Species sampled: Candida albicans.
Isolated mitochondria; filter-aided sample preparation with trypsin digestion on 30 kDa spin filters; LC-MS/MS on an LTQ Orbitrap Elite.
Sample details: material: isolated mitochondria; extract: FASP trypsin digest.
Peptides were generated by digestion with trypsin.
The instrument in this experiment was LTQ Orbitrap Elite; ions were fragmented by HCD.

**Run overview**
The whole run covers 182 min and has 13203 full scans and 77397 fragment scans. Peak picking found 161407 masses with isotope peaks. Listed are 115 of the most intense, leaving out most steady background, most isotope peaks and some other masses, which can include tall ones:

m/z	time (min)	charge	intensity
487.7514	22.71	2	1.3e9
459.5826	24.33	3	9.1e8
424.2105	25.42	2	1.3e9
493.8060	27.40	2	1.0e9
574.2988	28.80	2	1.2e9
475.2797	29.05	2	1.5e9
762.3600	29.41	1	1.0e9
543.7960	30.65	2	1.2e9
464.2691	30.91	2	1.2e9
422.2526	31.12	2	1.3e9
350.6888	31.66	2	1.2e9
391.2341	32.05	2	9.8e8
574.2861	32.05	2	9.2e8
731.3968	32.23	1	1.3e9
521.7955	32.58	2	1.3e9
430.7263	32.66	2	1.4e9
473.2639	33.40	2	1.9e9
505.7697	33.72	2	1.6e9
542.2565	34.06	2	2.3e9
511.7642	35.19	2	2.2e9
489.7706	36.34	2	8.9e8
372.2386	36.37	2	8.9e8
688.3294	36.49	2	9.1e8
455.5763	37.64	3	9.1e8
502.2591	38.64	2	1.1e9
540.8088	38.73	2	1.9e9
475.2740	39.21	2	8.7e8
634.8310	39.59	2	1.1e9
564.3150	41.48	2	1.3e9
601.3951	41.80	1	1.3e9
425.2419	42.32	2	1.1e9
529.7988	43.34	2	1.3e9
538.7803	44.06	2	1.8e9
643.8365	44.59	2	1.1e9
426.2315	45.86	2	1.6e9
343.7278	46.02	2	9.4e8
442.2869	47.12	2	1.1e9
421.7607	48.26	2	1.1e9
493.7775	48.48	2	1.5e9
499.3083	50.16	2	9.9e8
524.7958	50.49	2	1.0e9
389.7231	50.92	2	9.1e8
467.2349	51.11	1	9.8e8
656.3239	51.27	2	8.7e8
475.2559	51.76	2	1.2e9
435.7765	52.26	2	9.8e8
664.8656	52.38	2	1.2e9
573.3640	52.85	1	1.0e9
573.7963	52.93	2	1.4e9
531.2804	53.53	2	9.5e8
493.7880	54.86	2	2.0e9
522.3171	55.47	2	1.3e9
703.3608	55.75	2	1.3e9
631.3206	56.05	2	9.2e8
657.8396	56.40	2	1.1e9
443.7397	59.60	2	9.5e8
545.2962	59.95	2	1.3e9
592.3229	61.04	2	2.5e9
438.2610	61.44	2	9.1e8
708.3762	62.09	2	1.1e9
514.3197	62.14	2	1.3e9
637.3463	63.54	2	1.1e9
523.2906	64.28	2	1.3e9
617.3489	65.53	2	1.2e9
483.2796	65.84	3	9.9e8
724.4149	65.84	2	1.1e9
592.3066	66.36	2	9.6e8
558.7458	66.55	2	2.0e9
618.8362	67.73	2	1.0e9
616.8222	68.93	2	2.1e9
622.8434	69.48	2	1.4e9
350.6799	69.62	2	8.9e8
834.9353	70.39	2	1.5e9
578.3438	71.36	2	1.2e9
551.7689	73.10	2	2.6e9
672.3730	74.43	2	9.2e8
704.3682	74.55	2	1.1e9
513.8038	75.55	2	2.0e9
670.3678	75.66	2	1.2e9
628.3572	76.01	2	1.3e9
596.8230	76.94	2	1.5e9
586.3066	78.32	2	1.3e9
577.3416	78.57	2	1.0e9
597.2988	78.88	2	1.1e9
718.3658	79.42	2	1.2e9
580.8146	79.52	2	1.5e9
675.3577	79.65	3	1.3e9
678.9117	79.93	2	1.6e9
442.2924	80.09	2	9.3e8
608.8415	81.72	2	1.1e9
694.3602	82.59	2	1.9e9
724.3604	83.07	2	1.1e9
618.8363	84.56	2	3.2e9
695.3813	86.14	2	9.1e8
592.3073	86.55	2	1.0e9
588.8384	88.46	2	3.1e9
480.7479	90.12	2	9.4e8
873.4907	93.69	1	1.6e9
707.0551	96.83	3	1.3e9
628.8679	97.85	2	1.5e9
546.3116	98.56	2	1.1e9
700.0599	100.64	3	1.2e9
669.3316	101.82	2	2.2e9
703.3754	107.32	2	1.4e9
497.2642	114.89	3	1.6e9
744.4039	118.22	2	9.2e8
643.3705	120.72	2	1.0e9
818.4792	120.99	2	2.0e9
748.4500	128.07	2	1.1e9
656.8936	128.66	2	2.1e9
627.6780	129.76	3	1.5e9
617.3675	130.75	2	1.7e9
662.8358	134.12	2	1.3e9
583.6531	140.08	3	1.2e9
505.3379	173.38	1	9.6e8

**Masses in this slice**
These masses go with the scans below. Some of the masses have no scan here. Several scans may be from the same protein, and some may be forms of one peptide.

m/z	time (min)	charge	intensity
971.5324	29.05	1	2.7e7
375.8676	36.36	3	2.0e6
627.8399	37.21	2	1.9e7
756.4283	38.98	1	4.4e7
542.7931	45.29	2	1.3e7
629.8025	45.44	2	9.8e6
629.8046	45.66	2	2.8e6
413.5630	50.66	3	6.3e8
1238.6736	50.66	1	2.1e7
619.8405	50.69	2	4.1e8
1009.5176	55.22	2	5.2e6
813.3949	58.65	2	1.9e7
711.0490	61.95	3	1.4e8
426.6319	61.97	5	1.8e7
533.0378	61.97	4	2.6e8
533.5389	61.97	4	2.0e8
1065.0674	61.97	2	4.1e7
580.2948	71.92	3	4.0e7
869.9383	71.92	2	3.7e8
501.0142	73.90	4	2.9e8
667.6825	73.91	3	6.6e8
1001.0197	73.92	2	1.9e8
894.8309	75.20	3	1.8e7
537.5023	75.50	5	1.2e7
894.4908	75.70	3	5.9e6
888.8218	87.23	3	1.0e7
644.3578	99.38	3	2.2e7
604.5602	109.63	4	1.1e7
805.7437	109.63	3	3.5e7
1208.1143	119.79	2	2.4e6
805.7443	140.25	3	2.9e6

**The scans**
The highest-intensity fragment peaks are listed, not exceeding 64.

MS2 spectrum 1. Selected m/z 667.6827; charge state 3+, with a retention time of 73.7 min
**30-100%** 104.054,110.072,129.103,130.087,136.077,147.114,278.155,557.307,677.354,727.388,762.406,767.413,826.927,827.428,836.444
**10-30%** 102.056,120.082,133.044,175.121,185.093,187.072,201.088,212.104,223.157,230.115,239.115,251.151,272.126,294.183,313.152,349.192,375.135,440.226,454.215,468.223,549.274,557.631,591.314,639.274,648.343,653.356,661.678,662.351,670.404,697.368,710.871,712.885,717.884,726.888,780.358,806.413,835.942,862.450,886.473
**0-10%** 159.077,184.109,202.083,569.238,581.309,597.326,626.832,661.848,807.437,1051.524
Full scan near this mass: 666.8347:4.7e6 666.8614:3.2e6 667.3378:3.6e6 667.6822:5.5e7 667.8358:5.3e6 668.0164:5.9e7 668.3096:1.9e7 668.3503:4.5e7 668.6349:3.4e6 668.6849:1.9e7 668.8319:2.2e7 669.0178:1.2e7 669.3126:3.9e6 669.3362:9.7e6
Peak annotations: 147.114 is y1 | 278.155 is y2 | 349.192 is y3 | 549.274 is y5 | 648.343 is y6 | 806.413 is y8 | 653.356 is y12++ | 710.871 is y13++ | 767.413 is y14++ | 835.942 is y15++ | 886.473 is y16++ | 591.314 is y16+++ | 230.115 is b3 | 468.223 is b5 | 581.309 is b6 | 626.832 is b12++ | 677.354 is b13++ | 726.888 is b14++ | 762.406 is b15++ | 826.927 is b16++ | 862.450 is b17++ | 129.103 is y1-H2O | 130.087 is y1-NH3 | 827.428 is y15-NH3++ | 212.104 is b3-H2O | 313.152 is b4-H2O | 717.884 is b14-H2O++ | 440.226 is a5 | 661.678 is p-H2O+++ | 159.077 is internal GT | 201.088 is internal AE | 223.157 is internal HL-CO | 239.115 is internal TH | 251.151 is internal HL | 272.126 is internal AEA | 102.056 is immonium E | 104.054 is immonium M | 110.072 is immonium H | 120.082 is immonium F | 727.388 is b14++ iso1 | 836.444 is y15++ iso1
ID: AGTTHLDRPVFGTVAEAMK, 0.99

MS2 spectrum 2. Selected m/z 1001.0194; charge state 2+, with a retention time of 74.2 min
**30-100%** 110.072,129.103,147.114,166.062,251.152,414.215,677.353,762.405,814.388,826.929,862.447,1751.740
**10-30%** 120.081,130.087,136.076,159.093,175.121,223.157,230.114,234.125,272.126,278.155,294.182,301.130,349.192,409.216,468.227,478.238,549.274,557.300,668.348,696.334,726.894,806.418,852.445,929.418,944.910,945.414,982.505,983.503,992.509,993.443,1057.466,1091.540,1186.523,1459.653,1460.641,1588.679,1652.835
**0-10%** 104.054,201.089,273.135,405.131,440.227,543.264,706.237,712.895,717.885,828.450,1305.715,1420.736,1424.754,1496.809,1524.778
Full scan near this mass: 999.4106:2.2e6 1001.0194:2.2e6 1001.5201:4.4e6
Same neutral mass as scan 1, in a different charge state and at about the same time. The peaks in common include scan 1's b15++, b16++, b17++, y1, y2, y3, y5 and y8.
Peak annotations: 147.114 is y1 | 278.155 is y2 | 349.192 is y3 | 478.238 is y4 | 549.274 is y5 | 806.418 is y8 | 1305.715 is y12 | 1420.736 is y13 | 230.114 is b3 | 468.227 is b5 | 696.334 is b7 | 852.445 is b8 | 677.353 is b13++ | 726.894 is b14++ | 762.405 is b15++ | 1652.835 is b16 | 826.929 is b16++ | 862.447 is b17++ | 129.103 is y1-H2O | 130.087 is y1-NH3 | 668.348 is b13-H2O++ | 717.885 is b14-H2O++ | 440.227 is a5 | 992.509 is p-NH3++ | 201.089 is internal AE | 223.157 is internal HL-CO | 251.152 is internal HL | 272.126 is internal AEA | 104.054 is immonium M | 110.072 is immonium H | 120.081 is immonium F
ID: AGTTHLDRPVFGTVAEAMK, 0.99

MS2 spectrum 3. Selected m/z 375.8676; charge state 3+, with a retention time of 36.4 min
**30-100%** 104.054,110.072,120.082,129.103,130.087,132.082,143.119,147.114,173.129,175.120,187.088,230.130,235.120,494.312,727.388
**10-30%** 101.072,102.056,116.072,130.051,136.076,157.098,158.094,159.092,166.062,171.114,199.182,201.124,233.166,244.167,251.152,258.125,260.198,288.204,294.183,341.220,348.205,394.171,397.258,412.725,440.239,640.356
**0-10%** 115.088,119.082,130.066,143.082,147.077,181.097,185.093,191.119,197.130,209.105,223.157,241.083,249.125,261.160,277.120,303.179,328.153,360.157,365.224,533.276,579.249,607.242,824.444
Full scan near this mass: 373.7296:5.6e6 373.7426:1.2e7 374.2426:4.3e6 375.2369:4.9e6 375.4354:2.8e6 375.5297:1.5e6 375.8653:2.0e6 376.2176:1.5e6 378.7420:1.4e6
Peak annotations: 175.120 is y1 | 303.179 is y2 | 440.239 is y3 | 640.356 is y5 | 727.388 is y6 | 824.444 is y7 | 412.725 is y7++ | 171.114 is b2 | 158.094 is y1-NH3 | 143.119 is a2 | 101.072 is immonium Q | 104.054 is immonium M | 110.072 is immonium H
ID: GIMPSSIHQR, 0.99

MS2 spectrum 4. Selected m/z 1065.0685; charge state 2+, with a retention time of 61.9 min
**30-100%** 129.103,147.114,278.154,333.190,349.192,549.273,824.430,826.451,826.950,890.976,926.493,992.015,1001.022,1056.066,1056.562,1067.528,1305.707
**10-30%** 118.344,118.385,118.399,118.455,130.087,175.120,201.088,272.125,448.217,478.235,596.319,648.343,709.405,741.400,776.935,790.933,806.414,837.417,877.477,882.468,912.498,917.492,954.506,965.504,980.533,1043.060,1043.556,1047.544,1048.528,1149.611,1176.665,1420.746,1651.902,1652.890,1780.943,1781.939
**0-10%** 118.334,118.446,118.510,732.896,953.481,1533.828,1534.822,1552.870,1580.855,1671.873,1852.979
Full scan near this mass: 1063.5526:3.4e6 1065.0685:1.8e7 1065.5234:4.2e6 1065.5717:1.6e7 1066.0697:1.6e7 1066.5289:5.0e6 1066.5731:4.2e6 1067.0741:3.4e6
Relative to scan 1, the neutral mass is about 128.10 Da heavier. Recurring here: scan 1's y1, y2, y3, y5, y6 and y8. Shifted by that mass, divided by the ion's charge: scan 1's b5 to 596.319 (b6 here), b6 to 709.405 (b7 here), b13++ to 741.400 (b14++ here), b14++ to 790.933 (b15++ here), b15++ to 826.451 (b16++ here).
Peak annotations: 147.114 is y1 | 278.154 is y2 | 349.192 is y3 | 478.235 is y4 | 549.273 is y5 | 648.343 is y6 | 806.414 is y8 | 953.481 is y9 | 1149.611 is y11 | 1305.707 is y12 | 1533.828 is y14 | 965.504 is y18++ | 1001.022 is y19++ | 596.319 is b6 | 709.405 is b7 | 824.430 is b8 | 980.533 is b9 | 1176.665 is b11 | 741.400 is b14++ | 1580.855 is b15 | 790.933 is b15++ | 1651.902 is b16 | 826.451 is b16++ | 1780.943 is b17 | 890.976 is b17++ | 926.493 is b18++ | 992.015 is b19++ | 129.103 is y1-H2O | 130.087 is y1-NH3 | 882.468 is b17-NH3++ | 917.492 is b18-H2O++ | 1552.870 is a15 | 1056.066 is p-H2O++ | 1056.562 is p-NH3++ | 201.088 is internal AE | 272.125 is internal AEA | 826.950 is b16++ iso1 | 1534.822 is y14 iso1 | 1781.939 is b17 iso1
ID: KAGTTHLDRPVFGTVAEAMK, 0.99

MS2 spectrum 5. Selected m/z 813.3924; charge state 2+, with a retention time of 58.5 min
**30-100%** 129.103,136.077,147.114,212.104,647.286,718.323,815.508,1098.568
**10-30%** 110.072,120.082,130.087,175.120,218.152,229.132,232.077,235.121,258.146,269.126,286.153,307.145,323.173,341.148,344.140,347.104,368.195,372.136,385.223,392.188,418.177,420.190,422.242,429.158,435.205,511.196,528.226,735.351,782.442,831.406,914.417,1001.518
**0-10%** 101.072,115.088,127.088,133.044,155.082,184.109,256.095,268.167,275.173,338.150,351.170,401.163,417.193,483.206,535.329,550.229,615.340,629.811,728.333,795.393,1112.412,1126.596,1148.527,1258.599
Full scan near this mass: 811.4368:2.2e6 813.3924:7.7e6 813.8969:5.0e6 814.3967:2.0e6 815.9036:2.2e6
Peak annotations: 147.114 is y1 | 307.145 is y2 | 435.205 is y3 | 550.229 is y4 | 647.286 is y5 | 718.323 is y6 | 831.406 is y7 | 1001.518 is y9 | 1098.568 is y10 | 1258.599 is y11 | 735.351 is y13++ | 368.195 is b4 | 528.226 is b5 | 795.393 is b8 | 130.087 is y1-NH3 | 417.193 is y3-H2O | 418.177 is y3-NH3 | 351.170 is b4-NH3 | 511.196 is b5-NH3 | 129.103 is a2 | 127.088 is internal GP-CO | 155.082 is internal GP | 184.109 is internal PN-CO | 212.104 is internal PN | 268.167 is internal PGL | 269.126 is internal GPN | 341.148 is internal PDQ | 372.136 is internal PNC[Carbamidomethyl] | 429.158 is internal GPNC[Carbamidomethyl] | 101.072 is immonium Q | 133.044 is immonium C(cam)
ID: VGPNC[Carbamidomethyl]PGLIAPDQC[Carbamidomethyl]K, 0.99

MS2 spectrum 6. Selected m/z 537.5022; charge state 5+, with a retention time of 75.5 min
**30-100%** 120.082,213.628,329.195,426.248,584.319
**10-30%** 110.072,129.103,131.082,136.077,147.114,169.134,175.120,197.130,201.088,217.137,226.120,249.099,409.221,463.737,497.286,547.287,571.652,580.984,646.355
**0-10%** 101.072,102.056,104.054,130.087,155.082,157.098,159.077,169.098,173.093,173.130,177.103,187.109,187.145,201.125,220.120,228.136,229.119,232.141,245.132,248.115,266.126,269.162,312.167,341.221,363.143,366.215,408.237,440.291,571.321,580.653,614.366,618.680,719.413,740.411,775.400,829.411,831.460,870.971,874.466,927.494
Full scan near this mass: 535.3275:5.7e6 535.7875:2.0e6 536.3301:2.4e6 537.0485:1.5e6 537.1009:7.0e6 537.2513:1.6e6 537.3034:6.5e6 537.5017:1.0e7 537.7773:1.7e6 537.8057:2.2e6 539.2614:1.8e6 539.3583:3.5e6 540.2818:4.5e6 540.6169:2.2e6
Peak annotations: 175.120 is y1 | 232.141 is y2 | 329.195 is y3 | 426.248 is y4 | 213.628 is y4++ | 497.286 is y5 | 584.319 is y6 | 740.411 is y8 | 266.126 is b2 | 312.167 is y3-NH3 | 408.237 is y4-H2O | 409.221 is y4-NH3 | 248.115 is b2-H2O | 249.099 is b2-NH3 | 363.143 is b3-NH3 | 870.971 is b16-NH3++ | 101.072 is a1 | 129.103 is internal VG-CO | 131.082 is internal SA-CO | 155.082 is internal GP | 157.098 is internal VG | 159.077 is internal SA | 169.098 is internal AP | 169.134 is internal PV-CO | 187.109 is internal VS | 197.130 is internal PV | 228.136 is internal NL | 341.221 is internal IAGV | 102.056 is immonium E | 110.072 is immonium H | 120.082 is immonium F
ID: QHNLTRPEGPKPVVGFIAGVSAPPGR selected as M+2, 0.90

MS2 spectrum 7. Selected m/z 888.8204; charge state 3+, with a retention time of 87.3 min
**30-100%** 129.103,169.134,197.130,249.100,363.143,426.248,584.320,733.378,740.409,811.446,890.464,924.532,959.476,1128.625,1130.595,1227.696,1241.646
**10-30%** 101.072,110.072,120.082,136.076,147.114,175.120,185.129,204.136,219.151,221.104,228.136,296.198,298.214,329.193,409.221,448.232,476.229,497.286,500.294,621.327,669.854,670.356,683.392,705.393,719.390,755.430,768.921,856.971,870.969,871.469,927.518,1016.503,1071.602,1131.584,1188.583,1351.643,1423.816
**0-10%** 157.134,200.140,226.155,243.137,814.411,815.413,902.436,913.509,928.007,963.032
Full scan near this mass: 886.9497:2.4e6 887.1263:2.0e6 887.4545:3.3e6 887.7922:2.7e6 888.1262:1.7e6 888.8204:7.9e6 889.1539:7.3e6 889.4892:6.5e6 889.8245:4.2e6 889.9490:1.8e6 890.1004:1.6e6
Peak annotations: 175.120 is y1 | 329.193 is y3 | 426.248 is y4 | 497.286 is y5 | 584.320 is y6 | 683.392 is y7 | 740.409 is y8 | 811.446 is y9 | 924.532 is y10 | 1071.602 is y11 | 1128.625 is y12 | 1227.696 is y13 | 1423.816 is y15 | 249.100 is b2 | 363.143 is b3 | 476.229 is b4 | 733.378 is b6 | 959.476 is b8 | 1016.503 is b9 | 1241.646 is b11 | 621.327 is b11++ | 669.854 is b12++ | 719.390 is b13++ | 768.921 is b14++ | 870.969 is b16++ | 927.518 is b17++ | 963.032 is b18++ | 409.221 is y4-NH3 | 221.104 is a2 | 448.232 is a4 | 157.134 is internal IA-CO | 169.134 is internal PV-CO | 185.129 is internal IA | 197.130 is internal PV | 200.140 is internal NL-CO | 226.155 is internal PK | 228.136 is internal NL | 296.198 is internal PVV | 500.294 is internal PVVGF | 101.072 is immonium Q | 110.072 is immonium H | 120.082 is immonium F | 670.356 is b12++ iso1 | 871.469 is b16++ iso1
ID: [Gln->pyro-Glu]-QHNLTRPEGPKPVVGFIAGVSAPPGR, 0.99

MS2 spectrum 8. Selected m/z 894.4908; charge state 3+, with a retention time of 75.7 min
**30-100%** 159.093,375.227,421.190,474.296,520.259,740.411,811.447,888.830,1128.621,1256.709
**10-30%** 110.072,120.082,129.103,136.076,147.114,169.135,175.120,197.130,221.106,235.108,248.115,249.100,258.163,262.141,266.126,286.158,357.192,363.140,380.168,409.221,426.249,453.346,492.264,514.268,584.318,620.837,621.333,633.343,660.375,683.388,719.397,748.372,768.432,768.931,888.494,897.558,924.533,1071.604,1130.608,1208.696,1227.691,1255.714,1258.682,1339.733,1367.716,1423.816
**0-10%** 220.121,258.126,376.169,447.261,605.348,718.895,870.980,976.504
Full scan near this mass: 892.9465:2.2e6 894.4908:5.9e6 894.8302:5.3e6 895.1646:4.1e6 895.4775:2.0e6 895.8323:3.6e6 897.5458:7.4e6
Relative to scan 7, this peptide measures about 17.01 Da heavier. The peaks in common include scan 7's y7, y8, y9, y10, y11, y12, y13 and y15. Shifted by that mass: that scan's b8 to 976.504, b11 to 1258.682.
Peak annotations: 175.120 is y1 | 426.249 is y4 | 584.318 is y6 | 683.388 is y7 | 740.411 is y8 | 811.447 is y9 | 924.533 is y10 | 1071.604 is y11 | 1128.621 is y12 | 1227.691 is y13 | 1423.816 is y15 | 1208.696 is y24++ | 266.126 is b2 | 380.168 is b3 | 976.504 is b8 | 1258.682 is b11 | 409.221 is y4-NH3 | 605.348 is y13-H2O++ | 248.115 is b2-H2O | 249.100 is b2-NH3 | 363.140 is b3-NH3 | 620.837 is b11-H2O++ | 621.333 is b11-NH3++ | 718.895 is b13-H2O++ | 768.432 is b14-H2O++ | 768.931 is b14-NH3++ | 888.494 is p-H2O+++ | 888.830 is p-NH3+++ | 169.135 is internal PV-CO | 197.130 is internal PV | 110.072 is immonium H | 120.082 is immonium F | 719.397 is b13-H2O++ iso1
ID: QHNLTRPEGPKPVVGFIAGVSAPPGR, 0.90

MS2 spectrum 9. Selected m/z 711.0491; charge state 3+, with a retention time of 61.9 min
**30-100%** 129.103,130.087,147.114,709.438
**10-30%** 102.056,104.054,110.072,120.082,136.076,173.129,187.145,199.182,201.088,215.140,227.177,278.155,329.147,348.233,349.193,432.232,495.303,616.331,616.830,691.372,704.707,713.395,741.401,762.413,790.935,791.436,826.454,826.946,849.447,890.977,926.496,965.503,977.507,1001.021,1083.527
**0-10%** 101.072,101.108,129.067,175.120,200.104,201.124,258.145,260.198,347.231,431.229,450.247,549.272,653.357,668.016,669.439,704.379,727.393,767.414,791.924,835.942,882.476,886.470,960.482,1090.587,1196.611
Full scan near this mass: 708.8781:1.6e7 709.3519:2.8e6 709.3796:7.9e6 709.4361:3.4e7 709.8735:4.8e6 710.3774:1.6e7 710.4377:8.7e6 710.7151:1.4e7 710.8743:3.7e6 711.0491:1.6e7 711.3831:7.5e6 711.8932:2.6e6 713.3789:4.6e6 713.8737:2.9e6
Peak annotations: 147.114 is y1 | 278.155 is y2 | 349.193 is y3 | 549.272 is y5 | 653.357 is y12++ | 767.414 is y14++ | 835.942 is y15++ | 886.470 is y16++ | 965.503 is y18++ | 1001.021 is y19++ | 741.401 is b14++ | 790.935 is b15++ | 826.454 is b16++ | 890.977 is b17++ | 926.496 is b18++ | 129.103 is y1-H2O | 130.087 is y1-NH3 | 101.108 is a1 | 704.379 is p-H2O+++ | 704.707 is p-NH3+++ | 258.145 is internal GTV | 102.056 is immonium E | 104.054 is immonium M | 110.072 is immonium H | 120.082 is immonium F | 791.436 is b15++ iso1
ID: KAGTTHLDRPVFGTVAEAMK selected as M+2, 0.99

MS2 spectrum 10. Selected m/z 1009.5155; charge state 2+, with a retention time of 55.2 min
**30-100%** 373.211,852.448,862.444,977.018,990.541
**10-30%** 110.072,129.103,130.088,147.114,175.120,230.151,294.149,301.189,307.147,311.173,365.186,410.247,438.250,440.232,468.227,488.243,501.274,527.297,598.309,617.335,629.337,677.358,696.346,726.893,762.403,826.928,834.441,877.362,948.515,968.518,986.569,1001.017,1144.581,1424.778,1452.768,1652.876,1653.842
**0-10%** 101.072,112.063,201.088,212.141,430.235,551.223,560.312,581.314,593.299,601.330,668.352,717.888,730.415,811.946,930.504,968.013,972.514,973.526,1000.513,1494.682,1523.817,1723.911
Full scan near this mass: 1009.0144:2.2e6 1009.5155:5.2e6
Peak annotations: 147.114 is y1 | 294.149 is y2 | 365.186 is y3 | 468.227 is b5 | 581.314 is b6 | 696.346 is b7 | 852.448 is b8 | 598.309 is b11++ | 677.358 is b13++ | 1452.768 is b14 | 726.893 is b14++ | 1523.817 is b15 | 762.403 is b15++ | 1652.876 is b16 | 826.928 is b16++ | 1723.911 is b17 | 862.444 is b17++ | 129.103 is y1-H2O | 130.088 is y1-NH3 | 230.151 is y2-CH4SO | 301.189 is y3-CH4SO | 430.235 is y4-CH4SO | 501.274 is y5-CH4SO | 834.441 is b8-H2O | 668.352 is b13-H2O++ | 717.888 is b14-H2O++ | 101.072 is a2 | 1424.778 is a14 | 977.018 is p-CH4SO++ | 1000.513 is p-NH3++ | 110.072 is immonium H | 1001.017 is p-NH3++ iso1
ID: AGTTHLDRPVFGTVAEAM[Oxidation]K selected as M+1, 0.99

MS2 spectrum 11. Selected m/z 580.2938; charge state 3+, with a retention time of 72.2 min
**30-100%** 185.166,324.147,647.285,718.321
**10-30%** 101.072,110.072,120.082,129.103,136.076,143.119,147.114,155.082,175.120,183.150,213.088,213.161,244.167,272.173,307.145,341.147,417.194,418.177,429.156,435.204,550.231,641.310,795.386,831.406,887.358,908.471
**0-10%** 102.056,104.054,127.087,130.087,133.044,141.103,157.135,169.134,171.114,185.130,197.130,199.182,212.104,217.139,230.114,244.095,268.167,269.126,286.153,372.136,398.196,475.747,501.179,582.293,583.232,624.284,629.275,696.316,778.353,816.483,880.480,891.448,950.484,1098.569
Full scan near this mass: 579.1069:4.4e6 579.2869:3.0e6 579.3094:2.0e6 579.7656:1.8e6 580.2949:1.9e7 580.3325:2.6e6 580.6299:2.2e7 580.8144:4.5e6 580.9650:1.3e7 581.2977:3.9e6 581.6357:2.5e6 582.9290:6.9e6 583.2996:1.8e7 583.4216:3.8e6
Compared with scan 5, the neutral mass is about 113.09 Da heavier. The peaks in common include scan 5's y1, y2, y3, y4, y5, y6, y7 and y10. Shifted by that mass: that scan's b5 to 641.310 (b6 here), b8 to 908.471 (b9 here).
Peak annotations: 147.114 is y1 | 307.145 is y2 | 435.204 is y3 | 550.231 is y4 | 647.285 is y5 | 324.147 is y5++ | 718.321 is y6 | 831.406 is y7 | 1098.569 is y10 | 213.161 is b2 | 641.310 is b6 | 795.386 is b8 | 908.471 is b9 | 129.103 is y1-H2O | 130.087 is y1-NH3 | 417.194 is y3-H2O | 418.177 is y3-NH3 | 629.275 is y5-H2O | 624.284 is b6-NH3 | 778.353 is b8-NH3 | 891.448 is b9-NH3 | 185.166 is a2 | 880.480 is a9 | 127.087 is internal GP-CO | 143.119 is internal GL-CO | 155.082 is internal GP | 157.135 is internal IA-CO | 171.114 is internal GL | 185.130 is internal IA | 212.104 is internal PN | 213.088 is internal PD | 244.095 is internal DQ | 268.167 is internal PGL | 269.126 is internal GPN | 341.147 is internal PDQ | 372.136 is internal PNC[Carbamidomethyl] | 429.156 is internal GPNC[Carbamidomethyl] | 501.179 is internal PDQC[Carbamidomethyl] | 101.072 is immonium Q | 133.044 is immonium C(cam)
ID: LVGPNC[Carbamidomethyl]PGLIAPDQC[Carbamidomethyl]K, 0.99

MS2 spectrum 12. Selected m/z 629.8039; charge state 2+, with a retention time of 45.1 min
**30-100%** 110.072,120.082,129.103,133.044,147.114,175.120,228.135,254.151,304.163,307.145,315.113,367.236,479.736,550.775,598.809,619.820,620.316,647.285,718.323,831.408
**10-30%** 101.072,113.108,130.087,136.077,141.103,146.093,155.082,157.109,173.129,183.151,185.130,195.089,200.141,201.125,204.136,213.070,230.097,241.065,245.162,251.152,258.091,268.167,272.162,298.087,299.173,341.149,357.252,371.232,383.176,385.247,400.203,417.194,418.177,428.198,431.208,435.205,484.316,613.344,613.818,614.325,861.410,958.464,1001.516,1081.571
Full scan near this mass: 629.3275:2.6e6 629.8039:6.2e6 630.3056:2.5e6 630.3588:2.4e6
Relative to scan 5, this peptide measures about 367.18 Da lighter. Shared peaks include scan 5's y1, y2, y3, y5, y6, y7 and y9.
Peak annotations: 147.114 is y1 | 307.145 is y2 | 435.205 is y3 | 647.285 is y5 | 718.323 is y6 | 831.408 is y7 | 1001.516 is y9 | 258.091 is b2 | 315.113 is b3 | 428.198 is b4 | 129.103 is y1-H2O | 130.087 is y1-NH3 | 417.194 is y3-H2O | 418.177 is y3-NH3 | 133.044 is a1 | 230.097 is a2 | 400.203 is a4 | 268.167 is internal PGL | 341.149 is internal PDQ | 101.072 is immonium Q
ID: C[Carbamidomethyl]PGLIAPDQC[Carbamidomethyl]K, 0.99

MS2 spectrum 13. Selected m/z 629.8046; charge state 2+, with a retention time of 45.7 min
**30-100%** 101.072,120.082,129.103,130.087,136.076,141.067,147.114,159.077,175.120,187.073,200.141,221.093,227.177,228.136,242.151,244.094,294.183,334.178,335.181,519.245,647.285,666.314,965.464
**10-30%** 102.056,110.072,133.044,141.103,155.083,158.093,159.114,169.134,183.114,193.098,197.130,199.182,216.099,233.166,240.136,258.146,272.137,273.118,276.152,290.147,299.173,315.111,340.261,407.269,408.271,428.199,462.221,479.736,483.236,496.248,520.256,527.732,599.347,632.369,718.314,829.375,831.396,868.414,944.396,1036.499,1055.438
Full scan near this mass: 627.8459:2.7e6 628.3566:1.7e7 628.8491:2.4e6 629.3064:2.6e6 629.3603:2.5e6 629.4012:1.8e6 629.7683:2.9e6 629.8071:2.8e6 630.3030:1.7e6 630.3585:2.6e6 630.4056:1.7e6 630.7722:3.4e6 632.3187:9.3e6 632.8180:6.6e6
The same precursor as scan 12. The peaks in common include that scan's b3, b4, y1, y5, y6 and y7.
Peak annotations: 147.114 is y1 | 647.285 is y5 | 718.314 is y6 | 831.396 is y7 | 315.111 is b3 | 428.199 is b4 | 129.103 is y1-H2O | 130.087 is y1-NH3 | 133.044 is a1 | 101.072 is immonium Q
ID: C[Carbamidomethyl]PGLIAPDQC[Carbamidomethyl]K, 0.70

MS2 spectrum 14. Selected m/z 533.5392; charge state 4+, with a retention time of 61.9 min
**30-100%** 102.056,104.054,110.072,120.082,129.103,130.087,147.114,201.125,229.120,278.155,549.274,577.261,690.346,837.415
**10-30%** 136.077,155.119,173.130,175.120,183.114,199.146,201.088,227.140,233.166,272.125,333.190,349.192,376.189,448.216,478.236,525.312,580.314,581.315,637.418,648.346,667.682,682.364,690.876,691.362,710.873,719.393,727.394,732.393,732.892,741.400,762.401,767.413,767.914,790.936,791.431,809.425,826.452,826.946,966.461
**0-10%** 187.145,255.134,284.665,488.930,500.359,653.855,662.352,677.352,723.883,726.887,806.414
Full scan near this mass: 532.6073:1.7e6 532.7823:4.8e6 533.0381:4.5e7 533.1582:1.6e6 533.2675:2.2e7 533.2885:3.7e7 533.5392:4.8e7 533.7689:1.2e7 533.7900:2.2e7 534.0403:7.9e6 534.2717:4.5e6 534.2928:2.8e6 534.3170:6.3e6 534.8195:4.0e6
Peak annotations: 147.114 is y1 | 278.155 is y2 | 349.192 is y3 | 478.236 is y4 | 549.274 is y5 | 648.346 is y6 | 806.414 is y8 | 710.873 is y13++ | 767.413 is y14++ | 667.682 is y19+++ | 690.876 is b13++ | 741.400 is b14++ | 790.936 is b15++ | 826.452 is b16++ | 129.103 is y1-H2O | 130.087 is y1-NH3 | 183.114 is b2-NH3 | 580.314 is b11-NH3++ | 653.855 is b12-NH3++ | 682.364 is b13-NH3++ | 732.393 is b14-H2O++ | 732.892 is b14-NH3++ | 173.130 is internal TV-CO | 201.088 is internal AE | 201.125 is internal TV | 229.120 is internal LD | 272.125 is internal AEA | 102.056 is immonium E | 104.054 is immonium M | 110.072 is immonium H | 120.082 is immonium F | 767.914 is y14++ iso1 | 791.431 is b15++ iso1
ID: KAGTTHLDRPVFGTVAEAMK selected as M+2, 0.99

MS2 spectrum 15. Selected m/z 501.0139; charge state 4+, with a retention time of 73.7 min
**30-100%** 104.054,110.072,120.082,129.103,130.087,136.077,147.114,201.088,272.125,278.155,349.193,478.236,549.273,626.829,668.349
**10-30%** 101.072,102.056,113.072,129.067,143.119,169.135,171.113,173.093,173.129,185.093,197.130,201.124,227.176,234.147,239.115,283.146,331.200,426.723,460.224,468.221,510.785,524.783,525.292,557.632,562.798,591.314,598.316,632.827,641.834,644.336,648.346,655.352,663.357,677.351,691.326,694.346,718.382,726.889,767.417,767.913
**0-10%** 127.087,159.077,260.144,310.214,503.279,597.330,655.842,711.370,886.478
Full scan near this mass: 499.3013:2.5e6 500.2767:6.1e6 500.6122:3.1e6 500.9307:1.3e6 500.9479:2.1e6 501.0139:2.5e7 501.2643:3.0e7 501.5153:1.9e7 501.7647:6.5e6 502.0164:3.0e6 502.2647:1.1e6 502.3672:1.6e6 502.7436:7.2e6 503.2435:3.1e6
The same neutral mass as scan 1, at another charge and at about the same time. Recurring here: that scan's b14++, y1, y2, y3, y5, y6, y14++ and y16+++.
Peak annotations: 147.114 is y1 | 278.155 is y2 | 349.193 is y3 | 478.236 is y4 | 549.273 is y5 | 648.346 is y6 | 767.417 is y14++ | 557.632 is y15+++ | 591.314 is y16+++ | 129.067 is b2 | 468.221 is b5 | 426.723 is b8++ | 524.783 is b10++ | 598.316 is b11++ | 626.829 is b12++ | 677.351 is b13++ | 726.889 is b14++ | 129.103 is y1-H2O | 130.087 is y1-NH3 | 260.144 is y2-H2O | 460.224 is y4-H2O | 668.349 is b13-H2O++ | 718.382 is b14-NH3++ | 101.072 is a2 | 143.119 is internal VA-CO | 159.077 is internal GT | 169.135 is internal PV-CO | 171.113 is internal VA | 173.093 is internal AE-CO | 173.129 is internal TV-CO | 197.130 is internal PV | 201.088 is internal AE | 201.124 is internal TV | 239.115 is internal TH | 272.125 is internal AEA | 102.056 is immonium E | 104.054 is immonium M | 110.072 is immonium H | 120.082 is immonium F | 767.913 is y14++ iso1
ID: AGTTHLDRPVFGTVAEAMK, 0.99

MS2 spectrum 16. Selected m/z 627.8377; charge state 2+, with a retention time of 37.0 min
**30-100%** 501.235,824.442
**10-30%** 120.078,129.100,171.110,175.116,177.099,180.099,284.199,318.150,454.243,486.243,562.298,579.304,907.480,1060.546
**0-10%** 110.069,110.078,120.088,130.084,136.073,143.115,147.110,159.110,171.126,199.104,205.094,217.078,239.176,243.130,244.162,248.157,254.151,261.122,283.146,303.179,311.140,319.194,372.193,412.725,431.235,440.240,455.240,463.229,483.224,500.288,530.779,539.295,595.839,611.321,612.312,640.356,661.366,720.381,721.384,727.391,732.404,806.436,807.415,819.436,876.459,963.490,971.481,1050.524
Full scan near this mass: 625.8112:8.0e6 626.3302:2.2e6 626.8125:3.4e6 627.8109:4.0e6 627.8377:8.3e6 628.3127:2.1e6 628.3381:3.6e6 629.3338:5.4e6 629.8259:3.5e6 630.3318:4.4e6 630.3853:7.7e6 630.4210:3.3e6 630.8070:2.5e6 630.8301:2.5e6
Compared with scan 3, the neutral mass is about 129.08 Da heavier. Recurring here: that scan's y2, y3, y5, y6, y7 and y7++.
Peak annotations: 303.179 is y2 | 440.240 is y3 | 640.356 is y5 | 727.391 is y6 | 824.442 is y7 | 412.725 is y7++ | 971.481 is y8 | 486.243 is y8++ | 284.199 is b3 | 431.235 is b4 | 806.436 is y7-H2O | 807.415 is y7-NH3 | 907.480 is y8-CH4SO | 454.243 is y8-CH4SO++ | 595.839 is p-CH4SO++ | 318.150 is internal GIM[Oxidation]
ID: IGIM[Oxidation]PSSIHQR, 0.99

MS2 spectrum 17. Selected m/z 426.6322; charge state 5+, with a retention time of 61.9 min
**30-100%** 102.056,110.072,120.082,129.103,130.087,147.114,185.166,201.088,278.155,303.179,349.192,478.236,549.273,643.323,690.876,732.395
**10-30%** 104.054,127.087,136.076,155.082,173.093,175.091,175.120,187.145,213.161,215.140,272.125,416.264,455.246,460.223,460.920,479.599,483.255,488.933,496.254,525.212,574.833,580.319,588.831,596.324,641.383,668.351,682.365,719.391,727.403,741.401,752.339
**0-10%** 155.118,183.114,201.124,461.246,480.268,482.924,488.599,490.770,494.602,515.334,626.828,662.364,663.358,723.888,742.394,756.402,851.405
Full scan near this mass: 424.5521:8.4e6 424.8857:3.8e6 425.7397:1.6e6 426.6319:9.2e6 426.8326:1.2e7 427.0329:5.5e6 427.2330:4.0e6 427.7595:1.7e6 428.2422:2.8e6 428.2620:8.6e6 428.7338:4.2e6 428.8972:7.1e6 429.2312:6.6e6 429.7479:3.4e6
Same neutral mass as scan 4, in a different charge state and at about the same time. Recurring here: that scan's b6, b14++, y1, y2, y3, y4 and y5.
Peak annotations: 147.114 is y1 | 278.155 is y2 | 349.192 is y3 | 478.236 is y4 | 549.273 is y5 | 596.324 is b6 | 490.770 is b9++ | 588.831 is b11++ | 662.364 is b12++ | 690.876 is b13++ | 460.920 is b13+++ | 741.401 is b14++ | 494.602 is b14+++ | 129.103 is y1-H2O | 130.087 is y1-NH3 | 460.223 is y4-H2O | 183.114 is b2-NH3 | 580.319 is b11-NH3++ | 682.365 is b13-NH3++ | 732.395 is b14-H2O++ | 173.093 is internal AE-CO | 201.088 is internal AE | 201.124 is internal TV | 272.125 is internal AEA | 102.056 is immonium E | 104.054 is immonium M | 110.072 is immonium H | 120.082 is immonium F
ID: KAGTTHLDRPVFGTVAEAMK, 0.99

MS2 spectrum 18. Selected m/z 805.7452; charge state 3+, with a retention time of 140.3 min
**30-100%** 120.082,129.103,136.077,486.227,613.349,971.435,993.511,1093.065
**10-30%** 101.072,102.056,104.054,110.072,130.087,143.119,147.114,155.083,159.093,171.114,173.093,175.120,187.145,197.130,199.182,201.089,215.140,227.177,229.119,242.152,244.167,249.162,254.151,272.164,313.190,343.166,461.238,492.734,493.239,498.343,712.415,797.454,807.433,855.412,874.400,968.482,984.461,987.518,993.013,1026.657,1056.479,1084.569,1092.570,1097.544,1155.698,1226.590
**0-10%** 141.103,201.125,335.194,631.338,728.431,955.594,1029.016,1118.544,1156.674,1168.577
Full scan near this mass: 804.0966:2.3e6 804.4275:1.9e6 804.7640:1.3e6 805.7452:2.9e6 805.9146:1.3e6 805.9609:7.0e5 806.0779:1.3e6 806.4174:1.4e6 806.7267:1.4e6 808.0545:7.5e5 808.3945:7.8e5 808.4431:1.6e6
Peak annotations: 175.120 is y1 | 613.349 is y6 | 712.415 is y7 | 984.461 is b9 | 492.734 is b9++ | 1097.544 is b10 | 1168.577 is b11 | 101.072 is a1 | 313.190 is internal QAI | 102.056 is immonium E | 110.072 is immonium H | 120.082 is immonium F | 136.077 is immonium Y | 493.239 is b9++ iso1
ID: QATFHAEQAIAYGTDVVGGINPR, 0.90

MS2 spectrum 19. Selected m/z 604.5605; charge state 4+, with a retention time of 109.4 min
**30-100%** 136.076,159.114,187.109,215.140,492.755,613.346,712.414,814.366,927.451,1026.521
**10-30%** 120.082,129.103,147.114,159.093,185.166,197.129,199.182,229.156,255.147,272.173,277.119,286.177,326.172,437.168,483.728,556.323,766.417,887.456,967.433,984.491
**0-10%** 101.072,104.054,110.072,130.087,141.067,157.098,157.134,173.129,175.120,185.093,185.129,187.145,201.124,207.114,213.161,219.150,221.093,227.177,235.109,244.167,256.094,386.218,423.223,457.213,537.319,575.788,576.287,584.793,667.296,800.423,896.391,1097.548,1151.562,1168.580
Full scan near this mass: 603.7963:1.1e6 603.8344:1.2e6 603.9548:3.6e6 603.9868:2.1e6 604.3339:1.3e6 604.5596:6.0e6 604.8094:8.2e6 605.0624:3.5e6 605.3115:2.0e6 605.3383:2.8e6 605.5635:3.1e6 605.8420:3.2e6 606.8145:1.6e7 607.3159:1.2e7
Same neutral mass as scan 18, at another charge, but 31 min earlier. The peaks in common include scan 18's b10, b11, y1, y6 and y7.
Peak annotations: 175.120 is y1 | 272.173 is y2 | 386.218 is y3 | 556.323 is y5 | 613.346 is y6 | 712.414 is y7 | 457.213 is b8++ | 1097.548 is b10 | 1168.580 is b11 | 584.793 is b11++ | 255.147 is y2-NH3 | 896.391 is b8-NH3 | 967.433 is b9-NH3 | 483.728 is b9-H2O++ | 1151.562 is b11-NH3 | 575.788 is b11-H2O++ | 101.072 is a1 | 437.168 is internal YGTD | 110.072 is immonium H | 120.082 is immonium F | 136.076 is immonium Y | 576.287 is b11-H2O++ iso1
ID: QATFHAEQAIAYGTDVVGGINPR, 0.90

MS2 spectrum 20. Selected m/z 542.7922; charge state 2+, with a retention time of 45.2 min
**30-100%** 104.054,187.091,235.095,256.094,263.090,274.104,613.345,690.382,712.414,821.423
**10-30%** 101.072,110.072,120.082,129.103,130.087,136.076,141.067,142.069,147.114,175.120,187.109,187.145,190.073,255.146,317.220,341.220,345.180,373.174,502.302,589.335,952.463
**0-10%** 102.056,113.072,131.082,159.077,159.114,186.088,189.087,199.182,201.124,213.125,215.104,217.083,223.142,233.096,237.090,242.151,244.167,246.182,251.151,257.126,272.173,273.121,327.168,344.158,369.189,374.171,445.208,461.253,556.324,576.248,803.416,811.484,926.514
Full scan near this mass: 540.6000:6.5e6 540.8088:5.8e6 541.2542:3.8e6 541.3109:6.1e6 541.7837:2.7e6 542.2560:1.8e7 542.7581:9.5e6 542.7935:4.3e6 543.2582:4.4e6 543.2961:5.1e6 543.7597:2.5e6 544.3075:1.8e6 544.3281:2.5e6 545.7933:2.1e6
Against scan 19, the neutral mass is about 1330.64 Da lighter. Shared peaks include scan 19's y1, y2, y5, y6 and y7.
Peak annotations: 175.120 is y1 | 272.173 is y2 | 556.324 is y5 | 613.345 is y6 | 712.414 is y7 | 811.484 is y8 | 926.514 is y9 | 159.077 is b2 | 274.104 is b3 | 373.174 is b4 | 255.146 is y2-NH3 | 369.189 is y3-NH3 | 141.067 is b2-H2O | 256.094 is b3-H2O | 131.082 is a2 | 345.180 is a4
ID: GTDVVGGINPR, 0.99

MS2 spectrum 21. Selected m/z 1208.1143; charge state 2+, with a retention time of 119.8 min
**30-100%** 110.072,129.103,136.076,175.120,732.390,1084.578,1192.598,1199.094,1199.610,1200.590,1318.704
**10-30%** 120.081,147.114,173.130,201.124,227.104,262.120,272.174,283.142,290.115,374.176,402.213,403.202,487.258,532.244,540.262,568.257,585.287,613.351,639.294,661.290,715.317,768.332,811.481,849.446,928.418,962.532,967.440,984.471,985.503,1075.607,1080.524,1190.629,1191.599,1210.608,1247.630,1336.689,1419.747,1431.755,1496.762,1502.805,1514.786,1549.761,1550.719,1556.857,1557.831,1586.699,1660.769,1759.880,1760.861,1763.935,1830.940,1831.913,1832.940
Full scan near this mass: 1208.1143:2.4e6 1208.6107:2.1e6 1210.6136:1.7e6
The same neutral mass as scan 18, in a different charge state, but 20 min earlier. The peaks in common include scan 18's b9, y1 and y6.
Peak annotations: 175.120 is y1 | 272.174 is y2 | 613.351 is y6 | 811.481 is y8 | 1084.578 is y11 | 1247.630 is y12 | 1431.755 is y14 | 1502.805 is y15 | 1759.880 is y17 | 1830.940 is y18 | 585.287 is b5 | 984.471 is b9 | 283.142 is b3-H2O | 568.257 is b5-NH3 | 639.294 is b6-NH3 | 768.332 is b7-NH3 | 967.440 is b9-NH3 | 1080.524 is b10-NH3 | 1586.699 is b15-H2O | 1199.094 is p-H2O++ | 1199.610 is p-NH3++ | 110.072 is immonium H | 120.081 is immonium F | 136.076 is immonium Y
ID: QATFHAEQAIAYGTDVVGGINPR, 0.90

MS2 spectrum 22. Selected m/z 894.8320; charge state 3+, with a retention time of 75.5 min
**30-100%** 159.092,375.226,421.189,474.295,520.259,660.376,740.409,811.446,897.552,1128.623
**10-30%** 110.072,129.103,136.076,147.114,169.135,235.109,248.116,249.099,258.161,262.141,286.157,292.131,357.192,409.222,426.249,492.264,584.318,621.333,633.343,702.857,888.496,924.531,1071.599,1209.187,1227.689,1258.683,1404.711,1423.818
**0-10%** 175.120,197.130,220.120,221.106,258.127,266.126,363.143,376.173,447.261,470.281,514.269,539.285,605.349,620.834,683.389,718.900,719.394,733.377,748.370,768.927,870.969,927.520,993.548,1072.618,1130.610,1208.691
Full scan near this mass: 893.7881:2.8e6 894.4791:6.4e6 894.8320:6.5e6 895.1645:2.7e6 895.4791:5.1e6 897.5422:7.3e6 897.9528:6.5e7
Peak annotations: 175.120 is y1 | 426.249 is y4 | 584.318 is y6 | 683.389 is y7 | 740.409 is y8 | 811.446 is y9 | 924.531 is y10 | 1071.599 is y11 | 1128.623 is y12 | 1227.689 is y13 | 1423.818 is y15 | 1208.691 is y24++ | 266.126 is b2 | 1258.683 is b11 | 409.222 is y4-NH3 | 605.349 is y13-H2O++ | 248.116 is b2-H2O | 249.099 is b2-NH3 | 363.143 is b3-NH3 | 733.377 is b6-NH3 | 620.834 is b11-H2O++ | 621.333 is b11-NH3++ | 718.900 is b13-H2O++ | 719.394 is b13-NH3++ | 768.927 is b14-NH3++ | 870.969 is b16-NH3++ | 927.520 is b17-NH3++ | 888.496 is p-H2O+++ | 110.072 is immonium H | 1209.187 is y24++ iso1
ID: QHNLTRPEGPKPVVGFIAGVSAPPGR selected as M+1, 0.90

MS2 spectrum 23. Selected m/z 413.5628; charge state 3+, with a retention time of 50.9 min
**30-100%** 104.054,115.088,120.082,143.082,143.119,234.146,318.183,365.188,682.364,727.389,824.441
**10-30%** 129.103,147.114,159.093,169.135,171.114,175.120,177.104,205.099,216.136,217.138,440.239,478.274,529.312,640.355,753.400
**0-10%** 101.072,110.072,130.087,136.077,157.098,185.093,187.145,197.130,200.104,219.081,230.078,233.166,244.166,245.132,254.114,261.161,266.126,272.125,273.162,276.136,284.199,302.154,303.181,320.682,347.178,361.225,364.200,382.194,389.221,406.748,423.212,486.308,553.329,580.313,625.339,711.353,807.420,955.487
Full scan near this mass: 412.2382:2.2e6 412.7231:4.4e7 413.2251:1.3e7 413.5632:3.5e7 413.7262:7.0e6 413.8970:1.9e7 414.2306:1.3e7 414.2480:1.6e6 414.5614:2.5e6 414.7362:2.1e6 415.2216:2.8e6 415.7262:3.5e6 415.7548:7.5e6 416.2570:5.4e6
Relative to scan 16, the neutral mass is about 15.99 Da lighter. The peaks in common include that scan's b3, y2, y3, y5, y6 and y7. Moved by the same mass: scan 16's y8 to 955.487.
Peak annotations: 175.120 is y1 | 303.181 is y2 | 440.239 is y3 | 553.329 is y4 | 640.355 is y5 | 320.682 is y5++ | 727.389 is y6 | 364.200 is y6++ | 824.441 is y7 | 955.487 is y8 | 171.114 is b2 | 284.199 is b3 | 423.212 is y3-NH3 | 807.420 is y7-NH3 | 143.119 is a2 | 254.114 is internal PSS-H2O | 272.125 is internal PSS | 302.154 is internal GIM | 101.072 is immonium Q | 104.054 is immonium M | 110.072 is immonium H
ID: IGIMPSSIHQR, 0.99

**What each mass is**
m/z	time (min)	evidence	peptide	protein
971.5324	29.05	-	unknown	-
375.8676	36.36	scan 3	GIMPSSIHQR	LSC1
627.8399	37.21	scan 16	IGIM[Oxidation]PSSIHQR	LSC1
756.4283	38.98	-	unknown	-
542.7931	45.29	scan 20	GTDVVGGINPR	LSC1
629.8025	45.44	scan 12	C[Carbamidomethyl]PGLIAPDQC[Carbamidomethyl]K	LSC1
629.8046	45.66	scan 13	C[Carbamidomethyl]PGLIAPDQC[Carbamidomethyl]K (uncertain)	LSC1, if the peptide is right
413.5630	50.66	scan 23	IGIMPSSIHQR	LSC1
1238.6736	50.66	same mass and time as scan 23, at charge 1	IGIMPSSIHQR	LSC1
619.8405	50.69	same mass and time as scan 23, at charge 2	IGIMPSSIHQR	LSC1
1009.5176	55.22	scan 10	AGTTHLDRPVFGTVAEAM[Oxidation]K selected as M+1	LSC1
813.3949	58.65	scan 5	VGPNC[Carbamidomethyl]PGLIAPDQC[Carbamidomethyl]K	LSC1
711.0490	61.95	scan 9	KAGTTHLDRPVFGTVAEAMK selected as M+2	LSC1
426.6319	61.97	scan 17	KAGTTHLDRPVFGTVAEAMK	LSC1
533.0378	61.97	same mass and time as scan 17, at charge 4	KAGTTHLDRPVFGTVAEAMK	LSC1
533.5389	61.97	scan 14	KAGTTHLDRPVFGTVAEAMK selected as M+2	LSC1
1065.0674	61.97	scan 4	KAGTTHLDRPVFGTVAEAMK	LSC1
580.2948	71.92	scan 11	LVGPNC[Carbamidomethyl]PGLIAPDQC[Carbamidomethyl]K	LSC1
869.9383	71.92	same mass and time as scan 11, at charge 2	LVGPNC[Carbamidomethyl]PGLIAPDQC[Carbamidomethyl]K	LSC1
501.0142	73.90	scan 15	AGTTHLDRPVFGTVAEAMK	LSC1
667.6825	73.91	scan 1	AGTTHLDRPVFGTVAEAMK	LSC1
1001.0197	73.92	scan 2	AGTTHLDRPVFGTVAEAMK	LSC1
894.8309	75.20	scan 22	QHNLTRPEGPKPVVGFIAGVSAPPGR selected as M+1	LSC1
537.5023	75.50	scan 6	QHNLTRPEGPKPVVGFIAGVSAPPGR selected as M+2	LSC1
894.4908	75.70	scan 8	QHNLTRPEGPKPVVGFIAGVSAPPGR	LSC1
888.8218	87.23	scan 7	[Gln->pyro-Glu]-QHNLTRPEGPKPVVGFIAGVSAPPGR	LSC1
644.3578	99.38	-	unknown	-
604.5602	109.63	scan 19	QATFHAEQAIAYGTDVVGGINPR	LSC1
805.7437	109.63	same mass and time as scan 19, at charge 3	QATFHAEQAIAYGTDVVGGINPR	LSC1
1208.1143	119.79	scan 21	QATFHAEQAIAYGTDVVGGINPR	LSC1
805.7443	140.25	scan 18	QATFHAEQAIAYGTDVVGGINPR	LSC1

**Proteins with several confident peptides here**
- Scans 1, 2, 3, 4, 5, 6, 7, 8, 9, 10, 11, 12, 14, 15, 16, 17, 18, 19, 20, 21, 22 and 23: 10 peptides of Succinate--CoA ligase [ADP-forming] subunit alpha, mitochondrial (LSC1, Q5A8X6). These scans cover residues 42-84, 142-168 and 247-272 of its 323 residues. Scan 13 may belong here too.